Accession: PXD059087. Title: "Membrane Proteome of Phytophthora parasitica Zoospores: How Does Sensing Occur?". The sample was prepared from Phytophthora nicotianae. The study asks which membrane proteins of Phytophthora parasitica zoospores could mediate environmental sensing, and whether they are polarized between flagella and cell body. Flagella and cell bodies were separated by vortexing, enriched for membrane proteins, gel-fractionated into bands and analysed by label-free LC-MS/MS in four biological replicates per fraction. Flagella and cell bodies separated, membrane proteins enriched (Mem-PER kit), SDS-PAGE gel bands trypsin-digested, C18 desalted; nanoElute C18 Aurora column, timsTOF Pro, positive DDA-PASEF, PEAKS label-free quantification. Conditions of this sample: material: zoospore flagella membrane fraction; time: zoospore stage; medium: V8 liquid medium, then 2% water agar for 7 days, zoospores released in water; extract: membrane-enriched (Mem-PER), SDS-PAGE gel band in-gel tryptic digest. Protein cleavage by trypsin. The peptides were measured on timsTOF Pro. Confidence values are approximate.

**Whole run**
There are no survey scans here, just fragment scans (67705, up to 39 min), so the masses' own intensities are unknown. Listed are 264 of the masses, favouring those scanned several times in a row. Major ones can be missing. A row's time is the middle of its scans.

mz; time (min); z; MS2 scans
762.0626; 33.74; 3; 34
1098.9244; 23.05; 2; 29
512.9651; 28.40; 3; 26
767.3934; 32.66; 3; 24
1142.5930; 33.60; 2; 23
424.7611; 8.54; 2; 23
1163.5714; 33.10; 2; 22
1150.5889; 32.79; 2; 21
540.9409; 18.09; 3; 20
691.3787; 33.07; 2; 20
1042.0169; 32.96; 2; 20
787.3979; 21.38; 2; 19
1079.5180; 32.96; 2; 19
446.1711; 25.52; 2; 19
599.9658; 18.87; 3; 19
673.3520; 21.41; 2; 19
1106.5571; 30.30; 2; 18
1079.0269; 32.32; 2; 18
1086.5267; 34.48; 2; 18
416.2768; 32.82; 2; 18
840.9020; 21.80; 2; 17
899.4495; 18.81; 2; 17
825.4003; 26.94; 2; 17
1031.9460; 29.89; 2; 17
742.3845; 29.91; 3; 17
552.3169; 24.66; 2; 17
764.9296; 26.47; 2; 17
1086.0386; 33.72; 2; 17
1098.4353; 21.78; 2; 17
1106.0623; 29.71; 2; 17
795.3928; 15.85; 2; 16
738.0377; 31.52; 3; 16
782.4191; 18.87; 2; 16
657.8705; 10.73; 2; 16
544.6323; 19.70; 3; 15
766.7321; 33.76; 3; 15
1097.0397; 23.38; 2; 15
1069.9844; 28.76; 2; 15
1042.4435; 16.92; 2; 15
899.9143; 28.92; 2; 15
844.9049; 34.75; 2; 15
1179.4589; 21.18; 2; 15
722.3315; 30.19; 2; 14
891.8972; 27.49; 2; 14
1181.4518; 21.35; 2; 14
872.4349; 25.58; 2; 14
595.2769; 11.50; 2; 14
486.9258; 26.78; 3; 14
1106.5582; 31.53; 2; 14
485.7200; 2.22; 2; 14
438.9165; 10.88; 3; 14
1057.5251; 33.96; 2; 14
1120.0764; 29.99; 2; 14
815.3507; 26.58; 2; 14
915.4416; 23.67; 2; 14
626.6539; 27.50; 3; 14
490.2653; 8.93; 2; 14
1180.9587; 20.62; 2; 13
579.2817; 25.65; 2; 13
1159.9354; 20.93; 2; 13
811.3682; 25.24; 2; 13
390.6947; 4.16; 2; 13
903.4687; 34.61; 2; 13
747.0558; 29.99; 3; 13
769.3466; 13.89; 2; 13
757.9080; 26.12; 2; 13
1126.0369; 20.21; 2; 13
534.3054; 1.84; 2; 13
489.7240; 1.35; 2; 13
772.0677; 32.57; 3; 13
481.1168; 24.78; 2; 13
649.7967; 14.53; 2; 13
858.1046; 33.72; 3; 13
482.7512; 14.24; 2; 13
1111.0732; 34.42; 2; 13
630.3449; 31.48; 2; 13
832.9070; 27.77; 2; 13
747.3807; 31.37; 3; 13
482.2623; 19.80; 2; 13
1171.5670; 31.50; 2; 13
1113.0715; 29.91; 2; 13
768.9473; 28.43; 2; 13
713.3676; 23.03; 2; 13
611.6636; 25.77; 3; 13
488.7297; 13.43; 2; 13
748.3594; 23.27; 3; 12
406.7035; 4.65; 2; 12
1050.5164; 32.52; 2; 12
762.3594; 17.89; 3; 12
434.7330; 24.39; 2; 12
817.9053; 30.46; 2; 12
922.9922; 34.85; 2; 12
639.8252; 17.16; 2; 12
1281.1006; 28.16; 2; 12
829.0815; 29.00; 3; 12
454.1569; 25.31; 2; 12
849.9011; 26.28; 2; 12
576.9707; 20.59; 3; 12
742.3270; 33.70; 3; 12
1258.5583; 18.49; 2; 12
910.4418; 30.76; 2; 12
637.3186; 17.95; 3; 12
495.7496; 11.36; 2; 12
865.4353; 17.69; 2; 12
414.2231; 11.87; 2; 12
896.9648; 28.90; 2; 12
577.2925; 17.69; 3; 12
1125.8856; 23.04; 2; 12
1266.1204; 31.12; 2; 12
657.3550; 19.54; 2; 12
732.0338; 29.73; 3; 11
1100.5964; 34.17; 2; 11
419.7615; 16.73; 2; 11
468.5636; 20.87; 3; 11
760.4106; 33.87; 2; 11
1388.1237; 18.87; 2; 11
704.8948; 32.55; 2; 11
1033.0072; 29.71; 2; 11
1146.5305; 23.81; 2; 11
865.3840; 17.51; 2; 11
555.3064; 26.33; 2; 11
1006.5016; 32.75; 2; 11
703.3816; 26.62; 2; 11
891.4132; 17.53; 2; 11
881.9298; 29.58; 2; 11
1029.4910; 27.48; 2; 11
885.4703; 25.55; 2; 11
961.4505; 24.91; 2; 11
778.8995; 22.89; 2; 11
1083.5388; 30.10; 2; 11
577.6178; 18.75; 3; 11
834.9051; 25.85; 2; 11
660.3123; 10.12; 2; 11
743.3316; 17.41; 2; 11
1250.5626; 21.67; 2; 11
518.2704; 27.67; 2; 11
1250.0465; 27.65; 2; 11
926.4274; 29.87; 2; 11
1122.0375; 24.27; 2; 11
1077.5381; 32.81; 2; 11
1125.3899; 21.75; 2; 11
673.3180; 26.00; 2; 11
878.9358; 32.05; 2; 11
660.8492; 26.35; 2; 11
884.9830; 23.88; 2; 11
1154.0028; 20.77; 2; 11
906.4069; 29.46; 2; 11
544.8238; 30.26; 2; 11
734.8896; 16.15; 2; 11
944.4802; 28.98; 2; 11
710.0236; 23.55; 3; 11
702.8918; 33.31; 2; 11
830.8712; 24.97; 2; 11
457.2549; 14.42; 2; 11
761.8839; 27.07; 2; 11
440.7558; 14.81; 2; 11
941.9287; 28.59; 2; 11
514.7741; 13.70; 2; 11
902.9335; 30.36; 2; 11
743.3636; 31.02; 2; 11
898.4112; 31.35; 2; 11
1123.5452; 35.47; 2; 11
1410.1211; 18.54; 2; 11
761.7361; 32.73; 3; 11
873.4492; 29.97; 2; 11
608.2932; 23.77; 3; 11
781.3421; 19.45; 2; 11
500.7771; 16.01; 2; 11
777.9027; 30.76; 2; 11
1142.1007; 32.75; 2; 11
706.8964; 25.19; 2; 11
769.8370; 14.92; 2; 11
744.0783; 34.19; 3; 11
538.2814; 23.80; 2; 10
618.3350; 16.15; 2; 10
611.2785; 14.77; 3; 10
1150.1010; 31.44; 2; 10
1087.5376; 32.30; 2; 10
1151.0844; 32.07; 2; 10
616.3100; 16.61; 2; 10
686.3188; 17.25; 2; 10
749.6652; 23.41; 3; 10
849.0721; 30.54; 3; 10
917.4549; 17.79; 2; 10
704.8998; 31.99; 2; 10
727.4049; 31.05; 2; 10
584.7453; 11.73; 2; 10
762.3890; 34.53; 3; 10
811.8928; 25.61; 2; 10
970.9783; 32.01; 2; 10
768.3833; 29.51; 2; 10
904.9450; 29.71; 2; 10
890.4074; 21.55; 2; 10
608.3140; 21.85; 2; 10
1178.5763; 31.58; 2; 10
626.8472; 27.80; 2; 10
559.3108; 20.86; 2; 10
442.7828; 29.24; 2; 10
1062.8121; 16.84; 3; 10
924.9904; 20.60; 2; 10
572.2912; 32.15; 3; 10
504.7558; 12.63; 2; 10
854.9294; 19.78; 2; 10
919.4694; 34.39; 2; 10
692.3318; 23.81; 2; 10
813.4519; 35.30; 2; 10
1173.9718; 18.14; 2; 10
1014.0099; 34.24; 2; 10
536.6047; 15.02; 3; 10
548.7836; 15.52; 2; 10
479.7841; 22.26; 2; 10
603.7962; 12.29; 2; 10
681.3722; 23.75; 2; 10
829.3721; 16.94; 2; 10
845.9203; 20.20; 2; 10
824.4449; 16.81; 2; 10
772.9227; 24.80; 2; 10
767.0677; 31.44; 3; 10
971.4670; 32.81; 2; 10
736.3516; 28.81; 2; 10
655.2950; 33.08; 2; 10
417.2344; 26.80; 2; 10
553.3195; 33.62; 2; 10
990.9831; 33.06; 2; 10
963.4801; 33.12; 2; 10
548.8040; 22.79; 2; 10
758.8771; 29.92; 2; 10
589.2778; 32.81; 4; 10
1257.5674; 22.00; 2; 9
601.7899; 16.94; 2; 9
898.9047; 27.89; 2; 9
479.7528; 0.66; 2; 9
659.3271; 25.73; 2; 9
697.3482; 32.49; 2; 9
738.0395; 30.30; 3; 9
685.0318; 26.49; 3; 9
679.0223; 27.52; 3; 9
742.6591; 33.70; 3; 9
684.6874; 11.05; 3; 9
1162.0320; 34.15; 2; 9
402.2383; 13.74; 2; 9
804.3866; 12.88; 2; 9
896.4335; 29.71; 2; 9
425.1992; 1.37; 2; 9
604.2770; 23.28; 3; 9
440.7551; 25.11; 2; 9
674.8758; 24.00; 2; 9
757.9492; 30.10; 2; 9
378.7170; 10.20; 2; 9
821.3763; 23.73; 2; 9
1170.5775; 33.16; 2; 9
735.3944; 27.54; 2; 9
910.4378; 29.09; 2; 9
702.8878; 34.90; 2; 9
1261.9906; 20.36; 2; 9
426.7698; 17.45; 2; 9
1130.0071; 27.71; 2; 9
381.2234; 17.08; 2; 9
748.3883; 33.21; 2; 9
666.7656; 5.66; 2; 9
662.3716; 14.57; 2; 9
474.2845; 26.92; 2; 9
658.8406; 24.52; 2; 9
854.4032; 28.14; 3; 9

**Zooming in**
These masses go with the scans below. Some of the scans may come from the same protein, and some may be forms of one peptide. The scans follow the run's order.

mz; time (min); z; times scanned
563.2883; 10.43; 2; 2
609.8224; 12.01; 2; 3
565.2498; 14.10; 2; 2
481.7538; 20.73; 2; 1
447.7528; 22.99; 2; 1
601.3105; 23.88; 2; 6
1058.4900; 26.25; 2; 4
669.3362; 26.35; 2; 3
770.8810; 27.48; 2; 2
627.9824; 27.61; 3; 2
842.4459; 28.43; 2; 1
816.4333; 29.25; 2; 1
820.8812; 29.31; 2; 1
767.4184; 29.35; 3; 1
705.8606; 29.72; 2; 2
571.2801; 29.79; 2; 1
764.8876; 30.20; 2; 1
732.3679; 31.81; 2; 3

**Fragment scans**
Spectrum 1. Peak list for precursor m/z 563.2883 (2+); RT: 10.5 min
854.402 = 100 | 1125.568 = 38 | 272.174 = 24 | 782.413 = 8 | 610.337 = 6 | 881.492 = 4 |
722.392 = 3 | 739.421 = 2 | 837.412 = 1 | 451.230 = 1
Candidates, best first: {"[Acetyl]-SDAAPVRDPR": 0.90}
Ion assignments:
- 272.174: y2
- 722.392: y6-NH3
- 739.421: y6
- 854.402: b8
- 881.492: y8
- 1125.568: parent

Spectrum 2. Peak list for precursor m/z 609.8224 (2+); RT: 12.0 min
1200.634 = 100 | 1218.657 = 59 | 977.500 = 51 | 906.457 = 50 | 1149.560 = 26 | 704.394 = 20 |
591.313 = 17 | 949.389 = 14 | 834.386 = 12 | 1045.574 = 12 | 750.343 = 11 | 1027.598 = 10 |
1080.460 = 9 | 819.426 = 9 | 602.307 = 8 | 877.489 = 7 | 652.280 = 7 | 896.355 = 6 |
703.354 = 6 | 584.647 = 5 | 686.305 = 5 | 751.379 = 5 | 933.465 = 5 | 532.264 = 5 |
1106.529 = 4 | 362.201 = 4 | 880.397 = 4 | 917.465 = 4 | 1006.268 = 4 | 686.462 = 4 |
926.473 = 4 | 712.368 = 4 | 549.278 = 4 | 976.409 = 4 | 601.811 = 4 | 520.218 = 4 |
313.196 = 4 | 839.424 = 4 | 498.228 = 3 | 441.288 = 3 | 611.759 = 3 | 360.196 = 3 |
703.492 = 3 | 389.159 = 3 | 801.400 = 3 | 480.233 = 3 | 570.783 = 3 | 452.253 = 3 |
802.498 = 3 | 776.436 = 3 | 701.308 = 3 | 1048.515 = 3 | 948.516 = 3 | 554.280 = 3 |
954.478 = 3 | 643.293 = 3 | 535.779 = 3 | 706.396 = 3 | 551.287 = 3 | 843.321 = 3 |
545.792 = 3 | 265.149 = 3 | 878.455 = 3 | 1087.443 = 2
Candidates, best first: {"QLASDITQSGAK": 0.99}
Ion assignments:
- 362.201: y4
- 498.228: b5-NH3
- 545.792: y11++
- 591.313: y6
- 704.394: y7
- 819.426: y8
- 839.424: b8-H2O
- 906.457: y9
- 926.473: b9-H2O
- 977.500: y10

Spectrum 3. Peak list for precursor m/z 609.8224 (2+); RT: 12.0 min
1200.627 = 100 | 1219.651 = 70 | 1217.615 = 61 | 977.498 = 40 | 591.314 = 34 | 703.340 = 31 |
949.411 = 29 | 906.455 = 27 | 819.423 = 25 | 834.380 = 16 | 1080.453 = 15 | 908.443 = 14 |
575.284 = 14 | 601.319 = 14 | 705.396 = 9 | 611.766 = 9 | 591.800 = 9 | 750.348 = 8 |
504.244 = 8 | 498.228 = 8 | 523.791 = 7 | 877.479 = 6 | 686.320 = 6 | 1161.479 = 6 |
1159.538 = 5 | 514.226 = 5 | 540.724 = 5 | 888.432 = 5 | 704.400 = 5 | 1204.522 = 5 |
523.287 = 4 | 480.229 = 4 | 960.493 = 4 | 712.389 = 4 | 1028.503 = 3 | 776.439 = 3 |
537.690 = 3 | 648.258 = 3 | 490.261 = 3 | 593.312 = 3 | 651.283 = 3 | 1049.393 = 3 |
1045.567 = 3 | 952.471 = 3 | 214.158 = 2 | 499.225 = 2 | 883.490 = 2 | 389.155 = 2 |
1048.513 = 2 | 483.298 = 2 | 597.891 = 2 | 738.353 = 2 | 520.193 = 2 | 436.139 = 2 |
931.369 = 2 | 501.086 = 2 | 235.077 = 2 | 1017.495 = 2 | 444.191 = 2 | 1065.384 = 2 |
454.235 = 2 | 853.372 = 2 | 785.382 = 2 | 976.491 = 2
Same precursor as scan 2 and at about the same time. Shared peaks include that scan's y6, y7, y8, y9 and y10.
Candidates, best first: {"QLASDITQSGAK": 0.99}
Ion assignments:
- 214.158: a2
- 490.261: y5
- 498.228: b5-NH3
- 591.314: y6
- 601.319: parent-NH3++
- 704.400: y7
- 819.423: y8
- 888.432: y9-H2O
- 906.455: y9
- 977.498: y10

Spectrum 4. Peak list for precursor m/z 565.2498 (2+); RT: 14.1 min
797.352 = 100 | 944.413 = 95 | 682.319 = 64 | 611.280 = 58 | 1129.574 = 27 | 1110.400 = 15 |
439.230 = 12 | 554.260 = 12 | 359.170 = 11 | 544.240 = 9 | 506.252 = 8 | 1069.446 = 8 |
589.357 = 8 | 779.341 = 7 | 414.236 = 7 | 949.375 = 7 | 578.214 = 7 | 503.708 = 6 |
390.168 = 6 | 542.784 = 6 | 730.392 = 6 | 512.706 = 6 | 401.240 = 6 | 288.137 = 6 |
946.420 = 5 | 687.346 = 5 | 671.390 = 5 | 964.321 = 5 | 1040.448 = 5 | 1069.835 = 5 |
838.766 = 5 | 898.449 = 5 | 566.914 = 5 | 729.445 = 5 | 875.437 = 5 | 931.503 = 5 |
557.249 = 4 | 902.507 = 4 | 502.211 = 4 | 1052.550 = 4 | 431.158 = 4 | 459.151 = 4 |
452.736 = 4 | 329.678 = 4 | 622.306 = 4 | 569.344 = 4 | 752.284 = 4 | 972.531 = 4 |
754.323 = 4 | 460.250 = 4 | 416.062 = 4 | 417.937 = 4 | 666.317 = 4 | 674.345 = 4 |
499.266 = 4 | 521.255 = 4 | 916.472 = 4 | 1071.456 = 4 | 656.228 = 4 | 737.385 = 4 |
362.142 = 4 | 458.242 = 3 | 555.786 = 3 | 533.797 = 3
Candidates, best first: {"ANFDAGDYTR": 0.99}
Ion assignments:
- 390.168: y7-H2O++
- 431.158: b4-NH3
- 439.230: y3
- 554.260: y4
- 611.280: y5
- 682.319: y6
- 779.341: y7-H2O
- 797.352: y7
- 944.413: y8
- 1040.448: y9-H2O

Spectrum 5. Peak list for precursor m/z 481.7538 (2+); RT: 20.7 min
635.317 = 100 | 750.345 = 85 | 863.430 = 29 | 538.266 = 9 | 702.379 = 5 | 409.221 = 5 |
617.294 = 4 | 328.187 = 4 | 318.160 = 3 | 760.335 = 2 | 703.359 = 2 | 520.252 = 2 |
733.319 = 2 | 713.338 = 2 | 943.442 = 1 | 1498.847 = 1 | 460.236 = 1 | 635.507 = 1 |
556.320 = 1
Candidates, best first: {"VLDPESFR": 0.99}
Ion assignments:
- 318.160: y5++
- 328.187: b3
- 409.221: y3
- 520.252: y4-H2O
- 538.266: y4
- 635.317: y5
- 733.319: y6-NH3
- 750.345: y6
- 863.430: y7

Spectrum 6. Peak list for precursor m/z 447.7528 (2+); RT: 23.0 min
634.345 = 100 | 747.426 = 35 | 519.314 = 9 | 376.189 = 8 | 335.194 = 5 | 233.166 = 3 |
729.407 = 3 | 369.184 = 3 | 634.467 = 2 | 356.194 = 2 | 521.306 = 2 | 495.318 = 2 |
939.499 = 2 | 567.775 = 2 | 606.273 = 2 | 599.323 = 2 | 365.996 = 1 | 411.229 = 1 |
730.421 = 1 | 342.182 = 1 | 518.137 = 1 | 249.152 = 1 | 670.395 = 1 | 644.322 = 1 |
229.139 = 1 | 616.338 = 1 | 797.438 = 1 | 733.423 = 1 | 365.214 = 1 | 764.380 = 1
Candidates, best first: {"FLDALSTK": 0.85}
Ion assignments:
- 233.166: a2
- 335.194: y3
- 365.214: y7-H2O++
- 376.189: b3
- 519.314: y5
- 616.338: y6-H2O
- 634.345: y6
- 729.407: y7-H2O
- 747.426: y7

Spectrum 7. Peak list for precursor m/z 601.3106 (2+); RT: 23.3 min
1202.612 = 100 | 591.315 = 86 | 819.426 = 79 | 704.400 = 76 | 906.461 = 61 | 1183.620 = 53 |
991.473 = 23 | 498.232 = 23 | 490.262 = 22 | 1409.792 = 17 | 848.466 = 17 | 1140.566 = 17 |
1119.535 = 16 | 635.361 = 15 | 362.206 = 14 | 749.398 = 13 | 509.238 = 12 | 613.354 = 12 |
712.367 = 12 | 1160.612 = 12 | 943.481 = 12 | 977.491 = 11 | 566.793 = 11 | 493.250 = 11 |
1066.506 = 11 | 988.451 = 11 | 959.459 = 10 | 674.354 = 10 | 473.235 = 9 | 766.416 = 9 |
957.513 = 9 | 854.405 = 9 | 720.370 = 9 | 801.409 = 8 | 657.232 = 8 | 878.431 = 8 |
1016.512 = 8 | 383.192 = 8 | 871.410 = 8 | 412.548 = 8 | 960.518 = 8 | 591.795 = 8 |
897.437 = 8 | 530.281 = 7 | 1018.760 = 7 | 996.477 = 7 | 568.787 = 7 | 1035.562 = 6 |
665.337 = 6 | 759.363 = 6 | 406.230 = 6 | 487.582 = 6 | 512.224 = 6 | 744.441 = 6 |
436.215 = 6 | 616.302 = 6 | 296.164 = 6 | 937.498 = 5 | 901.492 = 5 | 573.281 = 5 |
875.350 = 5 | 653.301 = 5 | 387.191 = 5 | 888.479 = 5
Against scan 2, this peptide measures about 17.02 Da lighter. Recurring here: scan 2's y4, y6, y7, y8, y9 and y10.
Candidates, best first: {"[Gln->pyro-Glu]-QLASDITQSGAK": 0.99}
Ion assignments:
- 296.164: b3
- 362.206: y4
- 383.192: b4
- 387.191: internal LASD
- 473.235: y5-NH3
- 490.262: y5
- 591.315: y6
- 704.400: y7
- 801.409: y8-H2O
- 819.426: y8
- 906.461: y9
- 977.491: y10

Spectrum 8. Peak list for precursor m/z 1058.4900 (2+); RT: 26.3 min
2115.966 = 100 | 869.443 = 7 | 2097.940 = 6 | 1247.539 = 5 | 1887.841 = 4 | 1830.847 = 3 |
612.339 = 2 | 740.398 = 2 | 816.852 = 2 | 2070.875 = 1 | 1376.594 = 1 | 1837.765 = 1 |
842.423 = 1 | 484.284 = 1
Candidates, best first: {"IDLAAQQEPDDDDDEVSIK": 0.90}
Ion assignments:
- 484.284: b5
- 612.339: b6
- 740.398: b7
- 816.852: y14++
- 869.443: b8
- 1247.539: y11
- 1376.594: y12
- 1887.841: y17
- 2115.966: parent

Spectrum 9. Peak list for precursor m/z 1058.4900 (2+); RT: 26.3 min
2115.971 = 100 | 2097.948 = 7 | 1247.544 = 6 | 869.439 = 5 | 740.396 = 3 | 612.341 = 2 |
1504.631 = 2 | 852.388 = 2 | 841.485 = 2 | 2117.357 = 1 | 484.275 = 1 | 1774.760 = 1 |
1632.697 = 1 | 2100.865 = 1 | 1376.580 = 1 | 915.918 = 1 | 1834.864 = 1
Same precursor as scan 8 and at about the same time. Shared peaks include that scan's b5, b6, b7, b8, y11 and y12.
Candidates, best first: {"IDLAAQQEPDDDDDEVSIK": 0.90}
Ion assignments:
- 484.275: b5
- 612.341: b6
- 740.396: b7
- 869.439: b8
- 1247.544: y11
- 1376.580: y12
- 1504.631: y13
- 1632.697: y14
- 1774.760: y16
- 2115.971: parent

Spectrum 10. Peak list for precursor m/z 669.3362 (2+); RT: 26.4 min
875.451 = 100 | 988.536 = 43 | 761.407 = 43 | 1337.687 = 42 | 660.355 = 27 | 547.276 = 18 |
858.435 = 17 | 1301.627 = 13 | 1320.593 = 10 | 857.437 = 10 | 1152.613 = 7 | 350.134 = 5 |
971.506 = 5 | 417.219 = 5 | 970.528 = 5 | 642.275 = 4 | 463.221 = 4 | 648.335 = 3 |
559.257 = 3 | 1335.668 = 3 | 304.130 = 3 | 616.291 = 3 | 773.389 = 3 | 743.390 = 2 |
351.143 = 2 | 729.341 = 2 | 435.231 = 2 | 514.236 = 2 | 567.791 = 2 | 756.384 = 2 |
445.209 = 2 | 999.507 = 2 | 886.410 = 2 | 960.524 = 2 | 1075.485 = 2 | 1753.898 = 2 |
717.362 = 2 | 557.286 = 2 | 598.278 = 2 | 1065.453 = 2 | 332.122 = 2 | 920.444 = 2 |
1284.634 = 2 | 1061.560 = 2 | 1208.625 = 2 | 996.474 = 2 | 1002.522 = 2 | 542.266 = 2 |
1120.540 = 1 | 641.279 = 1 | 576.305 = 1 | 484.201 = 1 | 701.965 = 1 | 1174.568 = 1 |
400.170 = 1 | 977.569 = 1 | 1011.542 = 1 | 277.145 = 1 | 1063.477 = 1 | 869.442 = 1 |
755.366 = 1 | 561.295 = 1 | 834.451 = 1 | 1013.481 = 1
Candidates, best first: {"EGYINTLEEAAK": 0.99}
Ion assignments:
- 332.122: b3-H2O
- 350.134: b3
- 445.209: b4-H2O
- 463.221: b4
- 547.276: y5
- 559.257: b5-H2O
- 567.791: y10-NH3++
- 576.305: y10++
- 660.355: y6
- 743.390: y7-H2O
- 761.407: y7
- 773.389: b7-H2O
- 857.437: y8-H2O
- 858.435: y8-NH3
- 875.451: y8
- 920.444: b8
- 970.528: y9-H2O
- 971.506: y9-NH3
- 988.536: y9
- 1208.625: y11

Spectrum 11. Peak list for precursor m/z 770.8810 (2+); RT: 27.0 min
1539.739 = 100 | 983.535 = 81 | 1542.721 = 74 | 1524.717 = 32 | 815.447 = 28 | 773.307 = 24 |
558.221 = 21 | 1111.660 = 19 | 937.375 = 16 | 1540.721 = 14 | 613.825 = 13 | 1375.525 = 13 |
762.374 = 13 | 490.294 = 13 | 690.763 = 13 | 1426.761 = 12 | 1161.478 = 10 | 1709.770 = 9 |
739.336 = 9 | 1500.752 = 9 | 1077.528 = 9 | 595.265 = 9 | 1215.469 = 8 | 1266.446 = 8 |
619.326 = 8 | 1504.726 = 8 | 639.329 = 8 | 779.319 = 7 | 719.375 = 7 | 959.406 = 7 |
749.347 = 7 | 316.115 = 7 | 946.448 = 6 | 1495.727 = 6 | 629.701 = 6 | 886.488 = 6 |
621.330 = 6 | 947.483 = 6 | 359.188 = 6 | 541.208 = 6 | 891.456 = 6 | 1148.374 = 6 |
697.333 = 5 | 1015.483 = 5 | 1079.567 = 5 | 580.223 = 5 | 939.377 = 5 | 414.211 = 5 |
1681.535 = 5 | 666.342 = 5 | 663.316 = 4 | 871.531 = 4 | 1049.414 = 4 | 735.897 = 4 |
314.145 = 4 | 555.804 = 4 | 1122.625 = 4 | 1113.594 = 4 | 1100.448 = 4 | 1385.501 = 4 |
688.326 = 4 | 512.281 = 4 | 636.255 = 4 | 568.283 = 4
Candidates, best first: {"DEANQPAPMLEAVR": 0.70}
Ion assignments:
- 314.145: internal ANQ
- 316.115: b3
- 558.221: b5
- 762.374: parent-NH3++
- 815.447: y7
- 886.488: y8
- 937.375: b9-NH3
- 983.535: y9

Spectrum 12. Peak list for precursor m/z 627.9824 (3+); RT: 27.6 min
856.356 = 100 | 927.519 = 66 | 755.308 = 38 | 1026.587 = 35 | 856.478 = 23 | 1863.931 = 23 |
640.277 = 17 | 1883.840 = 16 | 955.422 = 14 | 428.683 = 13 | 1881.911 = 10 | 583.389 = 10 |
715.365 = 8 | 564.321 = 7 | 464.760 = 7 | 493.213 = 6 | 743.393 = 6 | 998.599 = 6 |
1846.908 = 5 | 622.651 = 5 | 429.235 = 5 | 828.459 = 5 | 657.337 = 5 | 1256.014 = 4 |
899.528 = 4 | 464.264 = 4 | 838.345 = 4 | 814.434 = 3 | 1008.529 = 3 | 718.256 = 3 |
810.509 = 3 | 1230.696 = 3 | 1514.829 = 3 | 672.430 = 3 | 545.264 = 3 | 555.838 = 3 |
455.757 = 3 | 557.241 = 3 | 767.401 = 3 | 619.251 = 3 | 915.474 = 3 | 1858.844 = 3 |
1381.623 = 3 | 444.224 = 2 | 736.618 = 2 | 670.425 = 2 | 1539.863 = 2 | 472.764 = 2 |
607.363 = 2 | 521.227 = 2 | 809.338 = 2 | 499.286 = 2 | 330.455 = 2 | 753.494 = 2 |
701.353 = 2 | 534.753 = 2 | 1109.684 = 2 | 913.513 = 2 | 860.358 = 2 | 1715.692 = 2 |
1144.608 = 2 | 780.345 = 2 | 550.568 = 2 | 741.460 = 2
Candidates, best first: {"IKELVSADAVTDFC[Carbamidomethyl]EGK": 0.99}
Ion assignments:
- 428.683: y7++
- 429.235: internal ELVS
- 455.757: b9-NH3++
- 464.264: b9++
- 493.213: y4
- 564.321: b11++
- 583.389: b5
- 640.277: y5
- 670.425: b6
- 741.460: b7
- 755.308: y6
- 838.345: y7-H2O
- 856.356: y7
- 856.478: b8
- 899.528: a9
- 927.519: b9
- 955.422: y8
- 998.599: a10
- 1026.587: b10
- 1381.623: y13-NH3

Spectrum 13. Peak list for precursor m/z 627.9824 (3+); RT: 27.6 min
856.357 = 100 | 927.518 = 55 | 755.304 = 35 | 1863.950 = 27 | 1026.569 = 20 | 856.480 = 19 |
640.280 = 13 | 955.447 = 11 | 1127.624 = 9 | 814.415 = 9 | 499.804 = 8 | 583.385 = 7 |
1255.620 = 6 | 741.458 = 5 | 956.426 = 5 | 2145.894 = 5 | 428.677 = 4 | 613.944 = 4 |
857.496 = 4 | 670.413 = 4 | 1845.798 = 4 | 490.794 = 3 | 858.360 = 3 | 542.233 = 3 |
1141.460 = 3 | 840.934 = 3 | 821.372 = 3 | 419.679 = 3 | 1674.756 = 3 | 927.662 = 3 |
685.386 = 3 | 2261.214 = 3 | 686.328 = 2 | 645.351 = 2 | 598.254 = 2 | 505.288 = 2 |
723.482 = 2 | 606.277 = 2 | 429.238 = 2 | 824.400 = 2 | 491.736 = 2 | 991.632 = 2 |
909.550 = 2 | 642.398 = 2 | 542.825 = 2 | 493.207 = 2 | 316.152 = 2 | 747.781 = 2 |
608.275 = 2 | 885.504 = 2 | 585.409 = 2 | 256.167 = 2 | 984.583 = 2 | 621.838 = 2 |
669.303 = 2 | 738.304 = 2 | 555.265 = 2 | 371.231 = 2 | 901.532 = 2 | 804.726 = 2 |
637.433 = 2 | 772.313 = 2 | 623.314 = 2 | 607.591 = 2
The same precursor as scan 12 and at about the same time. Recurring here: that scan's b8, b9, b10, y4, y5, y6, y7 and y7++.
Candidates, best first: {"IKELVSADAVTDFC[Carbamidomethyl]EGK": 0.99}
Ion assignments:
- 316.152: y3-NH3
- 371.231: b3
- 419.679: y7-H2O++
- 428.677: y7++
- 429.238: internal ELVS
- 493.207: y4
- 505.288: b10-NH3++
- 583.385: b5
- 598.254: y11-NH3++
- 621.838: b12++
- 640.280: y5
- 670.413: b6
- 741.458: b7
- 755.304: y6
- 856.357: y7
- 856.480: b8
- 927.518: b9
- 1026.569: b10
- 1127.624: b11

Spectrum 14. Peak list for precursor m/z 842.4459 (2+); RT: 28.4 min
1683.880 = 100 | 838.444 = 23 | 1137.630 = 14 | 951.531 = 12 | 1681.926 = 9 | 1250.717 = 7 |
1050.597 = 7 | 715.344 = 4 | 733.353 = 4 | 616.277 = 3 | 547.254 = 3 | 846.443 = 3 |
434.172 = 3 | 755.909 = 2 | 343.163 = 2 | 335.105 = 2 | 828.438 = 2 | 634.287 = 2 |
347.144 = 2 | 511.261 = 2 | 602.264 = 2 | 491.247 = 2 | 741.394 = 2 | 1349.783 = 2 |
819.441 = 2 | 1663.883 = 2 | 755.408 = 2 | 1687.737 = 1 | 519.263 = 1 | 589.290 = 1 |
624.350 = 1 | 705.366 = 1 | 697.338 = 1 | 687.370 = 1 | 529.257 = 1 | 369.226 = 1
Candidates, best first: {"SSC[Carbamidomethyl]VISVLPHITEGGK": 0.99}
Ion assignments:
- 335.105: b3
- 434.172: b4
- 491.247: y5
- 519.263: a5
- 547.254: b5
- 616.277: b6-H2O
- 634.287: b6
- 705.366: a7
- 715.344: b7-H2O
- 733.353: b7
- 741.394: y7
- 755.408: y14++
- 755.909: y14++ iso1
- 828.438: b8-H2O
- 838.444: y8
- 846.443: b8
- 951.531: y9
- 1050.597: y10
- 1137.630: y11
- 1250.717: y12
- 1349.783: y13
- 1683.880: parent

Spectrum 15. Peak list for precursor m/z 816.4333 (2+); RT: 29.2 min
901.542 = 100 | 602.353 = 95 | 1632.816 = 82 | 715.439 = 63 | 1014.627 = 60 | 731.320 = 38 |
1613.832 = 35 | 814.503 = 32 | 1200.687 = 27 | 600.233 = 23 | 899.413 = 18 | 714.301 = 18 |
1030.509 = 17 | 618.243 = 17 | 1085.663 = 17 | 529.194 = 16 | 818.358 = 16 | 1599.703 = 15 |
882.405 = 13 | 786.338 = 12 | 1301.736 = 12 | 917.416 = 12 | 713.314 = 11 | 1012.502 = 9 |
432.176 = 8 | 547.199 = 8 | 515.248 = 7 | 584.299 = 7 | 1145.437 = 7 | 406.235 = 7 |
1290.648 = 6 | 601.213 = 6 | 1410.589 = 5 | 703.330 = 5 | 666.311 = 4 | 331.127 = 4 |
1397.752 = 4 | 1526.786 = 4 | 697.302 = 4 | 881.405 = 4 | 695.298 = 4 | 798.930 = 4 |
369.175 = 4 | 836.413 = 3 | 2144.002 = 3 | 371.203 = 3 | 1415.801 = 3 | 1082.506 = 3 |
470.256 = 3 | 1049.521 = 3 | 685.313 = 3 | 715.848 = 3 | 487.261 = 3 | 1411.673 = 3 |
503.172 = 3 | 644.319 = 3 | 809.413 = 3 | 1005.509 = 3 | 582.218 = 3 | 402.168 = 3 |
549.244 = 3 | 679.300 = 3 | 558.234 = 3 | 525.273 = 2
Candidates, best first: {"SENTDALSVIPVTASK": 0.99}
Ion assignments:
- 331.127: b3
- 406.235: y4
- 432.176: b4
- 529.194: b5-H2O
- 547.199: b5
- 600.233: b6-H2O
- 601.213: b6-NH3
- 602.353: y6
- 618.243: b6
- 703.330: a7
- 713.314: b7-H2O
- 714.301: b7-NH3
- 715.439: y7
- 731.320: b7
- 814.503: y8
- 818.358: b8
- 899.413: b9-H2O
- 901.542: y9
- 917.416: b9
- 1012.502: b10-H2O
- 1014.627: y10
- 1030.509: b10
- 1085.663: y11
- 1200.687: y12
- 1301.736: y13
- 1397.752: y14-H2O
- 1415.801: y14

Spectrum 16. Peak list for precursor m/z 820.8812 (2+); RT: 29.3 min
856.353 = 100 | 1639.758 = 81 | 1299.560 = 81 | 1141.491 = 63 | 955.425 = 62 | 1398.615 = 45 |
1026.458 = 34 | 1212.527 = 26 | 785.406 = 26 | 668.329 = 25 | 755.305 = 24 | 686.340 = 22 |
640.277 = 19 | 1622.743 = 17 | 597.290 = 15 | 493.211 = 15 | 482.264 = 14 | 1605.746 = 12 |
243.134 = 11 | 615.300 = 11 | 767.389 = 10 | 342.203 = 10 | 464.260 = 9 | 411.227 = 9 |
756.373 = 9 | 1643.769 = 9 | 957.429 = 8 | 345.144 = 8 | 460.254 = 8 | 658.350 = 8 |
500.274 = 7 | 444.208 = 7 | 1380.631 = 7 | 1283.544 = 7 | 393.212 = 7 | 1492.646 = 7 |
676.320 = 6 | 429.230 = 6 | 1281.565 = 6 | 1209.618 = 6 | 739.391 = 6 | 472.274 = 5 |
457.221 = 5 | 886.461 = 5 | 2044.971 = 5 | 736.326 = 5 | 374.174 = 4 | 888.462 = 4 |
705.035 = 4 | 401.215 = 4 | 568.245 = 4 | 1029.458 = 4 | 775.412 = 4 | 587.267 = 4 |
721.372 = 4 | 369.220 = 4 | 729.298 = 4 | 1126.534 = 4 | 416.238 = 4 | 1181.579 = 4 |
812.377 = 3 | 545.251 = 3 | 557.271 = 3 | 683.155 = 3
Against scan 12, this peptide measures about 241.18 Da lighter. Recurring here: scan 12's y4, y5, y6, y7 and y8. Shifted by that mass: that scan's b5 to 342.203 (b3 here), b7 to 500.274 (b5 here), b8 to 615.300 (b6 here), b9 to 686.340 (b7 here), b10 to 785.406 (b8 here).
Candidates, best first: {"ELVSADAVTDFC[Carbamidomethyl]EGK": 0.99}
Ion assignments:
- 243.134: b2
- 342.203: b3
- 345.144: internal SADA
- 411.227: b4-H2O
- 429.230: b4
- 482.264: b5-H2O
- 493.211: y4
- 500.274: b5
- 597.290: b6-H2O
- 615.300: b6
- 640.277: y5
- 668.329: b7-H2O
- 686.340: b7
- 755.305: y6
- 767.389: b8-H2O
- 785.406: b8
- 812.377: parent-NH3++
- 856.353: y7
- 886.461: b9
- 955.425: y8
- 1026.458: y9
- 1141.491: y10
- 1212.527: y11
- 1281.565: y12-H2O
- 1299.560: y12
- 1380.631: y13-H2O
- 1398.615: y13

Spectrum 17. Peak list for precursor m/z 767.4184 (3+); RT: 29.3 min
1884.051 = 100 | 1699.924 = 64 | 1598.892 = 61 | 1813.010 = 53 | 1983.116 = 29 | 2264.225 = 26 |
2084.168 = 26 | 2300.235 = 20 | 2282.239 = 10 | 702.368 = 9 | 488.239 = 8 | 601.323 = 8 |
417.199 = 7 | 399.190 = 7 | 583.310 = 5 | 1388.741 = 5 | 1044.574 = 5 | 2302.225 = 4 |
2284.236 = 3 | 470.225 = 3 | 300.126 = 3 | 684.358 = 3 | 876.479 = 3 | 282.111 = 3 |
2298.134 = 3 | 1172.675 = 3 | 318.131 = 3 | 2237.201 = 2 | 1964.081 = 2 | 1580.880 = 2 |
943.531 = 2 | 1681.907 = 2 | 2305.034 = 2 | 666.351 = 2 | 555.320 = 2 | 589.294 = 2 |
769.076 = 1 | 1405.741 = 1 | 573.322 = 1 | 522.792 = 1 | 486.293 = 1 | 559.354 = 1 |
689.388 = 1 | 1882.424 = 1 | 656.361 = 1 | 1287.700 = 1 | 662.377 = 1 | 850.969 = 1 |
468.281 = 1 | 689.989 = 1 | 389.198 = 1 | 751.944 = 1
Candidates, best first: {"DTTVAITPITDKPASETATVLR": 0.99}
Ion assignments:
- 318.131: b3
- 399.190: b4-H2O
- 417.199: b4
- 470.225: b5-H2O
- 488.239: b5
- 522.792: y10++
- 555.320: internal PITDK
- 559.354: y5
- 583.310: b6-H2O
- 601.323: b6
- 684.358: b7-H2O
- 702.368: b7
- 876.479: y8
- 1044.574: y10
- 1172.675: y11
- 1287.700: y12
- 1388.741: y13
- 1580.880: y15-H2O
- 1598.892: y15
- 1681.907: y16-H2O
- 1699.924: y16
- 1813.010: y17
- 1884.051: y18
- 1983.116: y19
- 2084.168: y20
- 2300.235: parent

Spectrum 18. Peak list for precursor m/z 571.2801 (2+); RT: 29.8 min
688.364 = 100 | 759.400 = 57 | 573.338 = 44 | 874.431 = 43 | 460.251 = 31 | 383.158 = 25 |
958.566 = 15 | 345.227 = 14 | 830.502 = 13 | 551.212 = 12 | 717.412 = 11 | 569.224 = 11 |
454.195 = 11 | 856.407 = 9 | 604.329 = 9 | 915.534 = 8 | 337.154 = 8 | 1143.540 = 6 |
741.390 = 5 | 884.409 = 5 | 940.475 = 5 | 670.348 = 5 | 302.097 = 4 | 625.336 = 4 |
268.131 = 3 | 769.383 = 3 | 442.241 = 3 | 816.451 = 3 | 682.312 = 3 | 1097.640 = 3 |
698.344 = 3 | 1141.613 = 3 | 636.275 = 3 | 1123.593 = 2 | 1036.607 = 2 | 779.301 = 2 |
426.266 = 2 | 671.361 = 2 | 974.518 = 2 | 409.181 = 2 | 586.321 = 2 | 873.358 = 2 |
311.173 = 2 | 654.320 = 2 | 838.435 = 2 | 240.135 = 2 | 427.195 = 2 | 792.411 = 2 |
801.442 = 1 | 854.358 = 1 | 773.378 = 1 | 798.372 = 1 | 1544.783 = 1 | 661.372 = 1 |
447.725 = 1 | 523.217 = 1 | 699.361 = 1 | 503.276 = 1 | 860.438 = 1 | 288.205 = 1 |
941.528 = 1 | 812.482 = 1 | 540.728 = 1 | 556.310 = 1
Candidates, best first: none found

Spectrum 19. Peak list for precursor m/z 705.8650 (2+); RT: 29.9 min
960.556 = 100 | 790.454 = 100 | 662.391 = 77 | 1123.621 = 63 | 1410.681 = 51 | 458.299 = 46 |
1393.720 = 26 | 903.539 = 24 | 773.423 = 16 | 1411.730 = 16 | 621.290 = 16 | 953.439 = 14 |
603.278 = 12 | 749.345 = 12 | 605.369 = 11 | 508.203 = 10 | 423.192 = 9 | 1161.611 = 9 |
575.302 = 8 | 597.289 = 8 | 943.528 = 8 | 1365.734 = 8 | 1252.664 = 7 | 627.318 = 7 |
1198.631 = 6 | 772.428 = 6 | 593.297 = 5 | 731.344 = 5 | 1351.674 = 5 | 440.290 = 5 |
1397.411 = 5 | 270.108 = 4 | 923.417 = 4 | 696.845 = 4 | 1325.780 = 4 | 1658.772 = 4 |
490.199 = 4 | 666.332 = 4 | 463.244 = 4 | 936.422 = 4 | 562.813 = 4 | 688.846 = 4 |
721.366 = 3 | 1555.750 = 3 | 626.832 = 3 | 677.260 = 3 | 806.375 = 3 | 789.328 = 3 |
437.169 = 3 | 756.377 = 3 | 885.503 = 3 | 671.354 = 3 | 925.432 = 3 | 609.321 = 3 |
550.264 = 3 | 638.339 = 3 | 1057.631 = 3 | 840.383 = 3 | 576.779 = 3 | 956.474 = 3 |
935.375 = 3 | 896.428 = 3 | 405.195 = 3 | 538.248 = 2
Candidates, best first: {"ASEYGIQGFPTIK": 0.99}
Ion assignments:
- 270.108: b3-H2O
- 437.169: internal SEYG
- 440.290: y4-H2O
- 458.299: y4
- 490.199: b5-H2O
- 508.203: b5
- 593.297: a6
- 603.278: b6-H2O
- 605.369: y5
- 621.290: b6
- 626.832: y11++
- 662.391: y6
- 731.344: b7-H2O
- 749.345: b7
- 773.423: y7-NH3
- 790.454: y7
- 806.375: b8
- 903.539: y8
- 936.422: b9-NH3
- 943.528: y9-NH3
- 953.439: b9
- 960.556: y9
- 1123.621: y10
- 1252.664: y11

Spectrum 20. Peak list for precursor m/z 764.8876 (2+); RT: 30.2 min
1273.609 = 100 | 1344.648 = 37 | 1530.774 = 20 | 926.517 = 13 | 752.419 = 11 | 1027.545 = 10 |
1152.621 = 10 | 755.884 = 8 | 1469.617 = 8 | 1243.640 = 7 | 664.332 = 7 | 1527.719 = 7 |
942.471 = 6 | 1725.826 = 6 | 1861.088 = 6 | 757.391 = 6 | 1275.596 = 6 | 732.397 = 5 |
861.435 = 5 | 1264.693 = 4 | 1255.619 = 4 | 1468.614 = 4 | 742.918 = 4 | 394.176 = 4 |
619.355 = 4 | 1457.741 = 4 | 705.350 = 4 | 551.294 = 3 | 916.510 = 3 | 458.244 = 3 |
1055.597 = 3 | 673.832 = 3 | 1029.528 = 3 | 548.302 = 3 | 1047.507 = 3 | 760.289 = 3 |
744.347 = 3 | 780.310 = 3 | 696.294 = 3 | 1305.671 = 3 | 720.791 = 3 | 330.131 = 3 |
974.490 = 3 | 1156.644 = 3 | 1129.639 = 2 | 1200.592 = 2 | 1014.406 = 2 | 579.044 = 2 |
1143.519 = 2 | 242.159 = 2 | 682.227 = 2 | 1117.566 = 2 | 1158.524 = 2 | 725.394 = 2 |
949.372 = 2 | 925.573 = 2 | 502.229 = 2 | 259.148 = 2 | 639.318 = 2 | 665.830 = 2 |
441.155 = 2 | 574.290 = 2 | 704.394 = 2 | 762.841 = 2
Candidates, best first: {"ALAPEWEQAASDLK": 0.90}
Ion assignments:
- 732.397: y7
- 755.884: parent-H2O++
- 861.435: y8
- 1047.507: y9
- 1158.524: y10-H2O
- 1255.619: y11-H2O
- 1273.609: y11
- 1344.648: y12
- 1457.741: y13

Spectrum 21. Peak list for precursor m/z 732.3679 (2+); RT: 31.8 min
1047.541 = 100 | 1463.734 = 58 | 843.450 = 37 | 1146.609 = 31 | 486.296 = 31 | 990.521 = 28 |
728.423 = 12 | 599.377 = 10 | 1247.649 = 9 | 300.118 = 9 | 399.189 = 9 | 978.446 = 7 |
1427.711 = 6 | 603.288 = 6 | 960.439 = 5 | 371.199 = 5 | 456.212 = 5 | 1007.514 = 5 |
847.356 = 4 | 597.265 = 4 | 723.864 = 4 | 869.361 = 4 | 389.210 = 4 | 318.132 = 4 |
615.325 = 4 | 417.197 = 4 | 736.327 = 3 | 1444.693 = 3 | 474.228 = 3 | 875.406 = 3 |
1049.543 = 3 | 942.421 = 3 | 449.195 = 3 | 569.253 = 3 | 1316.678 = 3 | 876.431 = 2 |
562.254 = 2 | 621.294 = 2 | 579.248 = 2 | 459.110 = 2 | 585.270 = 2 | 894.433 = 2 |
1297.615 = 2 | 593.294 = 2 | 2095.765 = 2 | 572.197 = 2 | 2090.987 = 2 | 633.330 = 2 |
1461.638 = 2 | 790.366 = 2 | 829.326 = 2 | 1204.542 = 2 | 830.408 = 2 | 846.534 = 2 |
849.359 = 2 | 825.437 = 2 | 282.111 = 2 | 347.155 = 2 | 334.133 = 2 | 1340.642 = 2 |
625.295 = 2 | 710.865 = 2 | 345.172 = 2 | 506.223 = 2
Candidates, best first: {"ESTVGFDELPEIK": 0.99}
Ion assignments:
- 300.118: b3-H2O
- 318.132: b3
- 399.189: b4-H2O
- 417.197: b4
- 456.212: b5-H2O
- 474.228: b5
- 486.296: y4
- 593.294: a6
- 599.377: y5
- 603.288: b6-H2O
- 615.325: y11-H2O++
- 621.294: b6
- 723.864: parent-NH3++
- 728.423: y6
- 736.327: b7
- 825.437: y7-H2O
- 843.450: y7
- 847.356: b8-H2O
- 960.439: b9-H2O
- 978.446: b9
- 990.521: y8
- 1047.541: y9
- 1146.609: y10
- 1204.542: b11
- 1247.649: y11
- 1316.678: y12-H2O
- 1463.734: parent

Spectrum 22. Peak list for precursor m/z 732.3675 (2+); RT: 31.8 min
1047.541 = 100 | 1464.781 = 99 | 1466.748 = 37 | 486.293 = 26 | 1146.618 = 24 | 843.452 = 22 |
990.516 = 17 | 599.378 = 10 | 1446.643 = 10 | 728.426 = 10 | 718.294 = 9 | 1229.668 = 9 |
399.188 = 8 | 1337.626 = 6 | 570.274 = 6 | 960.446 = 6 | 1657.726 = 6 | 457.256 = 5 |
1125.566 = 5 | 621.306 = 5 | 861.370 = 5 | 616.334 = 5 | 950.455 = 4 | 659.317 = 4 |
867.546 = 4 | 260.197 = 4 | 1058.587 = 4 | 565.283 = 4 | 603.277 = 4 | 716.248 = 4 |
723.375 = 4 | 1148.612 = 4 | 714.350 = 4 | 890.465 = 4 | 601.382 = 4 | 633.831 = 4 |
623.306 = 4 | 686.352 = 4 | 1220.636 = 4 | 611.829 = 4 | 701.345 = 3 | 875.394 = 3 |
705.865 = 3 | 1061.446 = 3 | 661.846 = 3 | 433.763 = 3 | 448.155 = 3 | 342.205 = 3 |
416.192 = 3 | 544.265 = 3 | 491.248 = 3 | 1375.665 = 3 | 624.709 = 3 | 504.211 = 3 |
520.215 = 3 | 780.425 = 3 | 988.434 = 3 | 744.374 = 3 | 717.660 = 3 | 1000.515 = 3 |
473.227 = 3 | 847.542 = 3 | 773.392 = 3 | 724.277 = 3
The same precursor as scan 21 and at about the same time. Recurring here: that scan's y4, y5, y6, y7, y8, y9 and y10.
Candidates, best first: {"ESTVGFDELPEIK": 0.99}
Ion assignments:
- 260.197: y2
- 399.188: b4-H2O
- 486.293: y4
- 599.378: y5
- 603.277: b6-H2O
- 718.294: b7-H2O
- 723.375: parent-H2O++
- 728.426: y6
- 843.452: y7
- 960.446: b9-H2O
- 990.516: y8
- 1047.541: y9
- 1146.618: y10

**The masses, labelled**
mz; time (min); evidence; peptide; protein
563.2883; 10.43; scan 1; [Acetyl]-SDAAPVRDPR; NADH-ubiquinone oxidoreductase 21kDa subunit N-terminal domain-containing protein (W2I2T4)
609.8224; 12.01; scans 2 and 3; QLASDITQSGAK; Clusterin-associated protein 1 (A0A0W8DMA8)
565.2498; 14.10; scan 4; ANFDAGDYTR; NADH-ubiquinone oxidoreductase 21kDa subunit N-terminal domain-containing protein (W2I2T4)
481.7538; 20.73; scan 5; VLDPESFR; protein disulfide-isomerase (W2IUG1)
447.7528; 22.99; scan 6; FLDALSTK; Clusterin-associated protein 1 (A0A0W8DMA8)
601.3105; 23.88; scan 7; [Gln->pyro-Glu]-QLASDITQSGAK; Clusterin-associated protein 1 (A0A0W8DMA8)
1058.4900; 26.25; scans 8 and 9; IDLAAQQEPDDDDDEVSIK; Clusterin-associated protein 1 (A0A0W8DMA8)
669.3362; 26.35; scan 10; EGYINTLEEAAK; protein disulfide-isomerase (W2IUG1)
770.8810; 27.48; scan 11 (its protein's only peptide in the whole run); DEANQPAPMLEAVR (uncertain); Uncharacterized protein (A0A0W8BWQ9), if the peptide is right (rests on one peptide)
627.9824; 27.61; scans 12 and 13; IKELVSADAVTDFC[Carbamidomethyl]EGK; protein disulfide-isomerase (W2IUG1)
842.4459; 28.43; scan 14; SSC[Carbamidomethyl]VISVLPHITEGGK; protein disulfide-isomerase (W2IUG1)
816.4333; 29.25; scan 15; SENTDALSVIPVTASK; Uncharacterized protein (W2KKT7)
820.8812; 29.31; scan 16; ELVSADAVTDFC[Carbamidomethyl]EGK; protein disulfide-isomerase (W2IUG1)
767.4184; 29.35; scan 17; DTTVAITPITDKPASETATVLR; Uncharacterized protein (W2KKT7)
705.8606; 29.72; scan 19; ASEYGIQGFPTIK; protein disulfide-isomerase (W2IUG1)
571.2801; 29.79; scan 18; unlabelled; -
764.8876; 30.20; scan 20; ALAPEWEQAASDLK; protein disulfide-isomerase (W2IUG1)
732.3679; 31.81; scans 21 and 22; ESTVGFDELPEIK; protein disulfide-isomerase (W2IUG1)

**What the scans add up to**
- Scans 1 and 4: 2 peptides of NADH-ubiquinone oxidoreductase 21kDa subunit N-terminal domain-containing protein (L915_18232, W2I2T4). These scans cover residues 2-11 and 29-38 of its 108 residues.
- Scans 2, 3, 6, 7, 8 and 9: 3 peptides of Clusterin-associated protein 1 (AM588_10009549, A0A0W8DMA8). These scans cover residues 110-128, 143-154 and 175-182 of its 886 residues.
- Scans 5, 10, 12, 13, 14, 16, 19, 20, 21 and 22: 8 peptides of protein disulfide-isomerase (L916_11060, W2IUG1). These scans cover residues 30-37, 199-212, 229-241, 282-314, 318-329 and 396-408 of its 446 residues.
- Scans 15 and 17: 2 peptides of Uncharacterized protein (L917_15362, W2KKT7). These scans cover residues 122-143 and 297-312 of its 378 residues.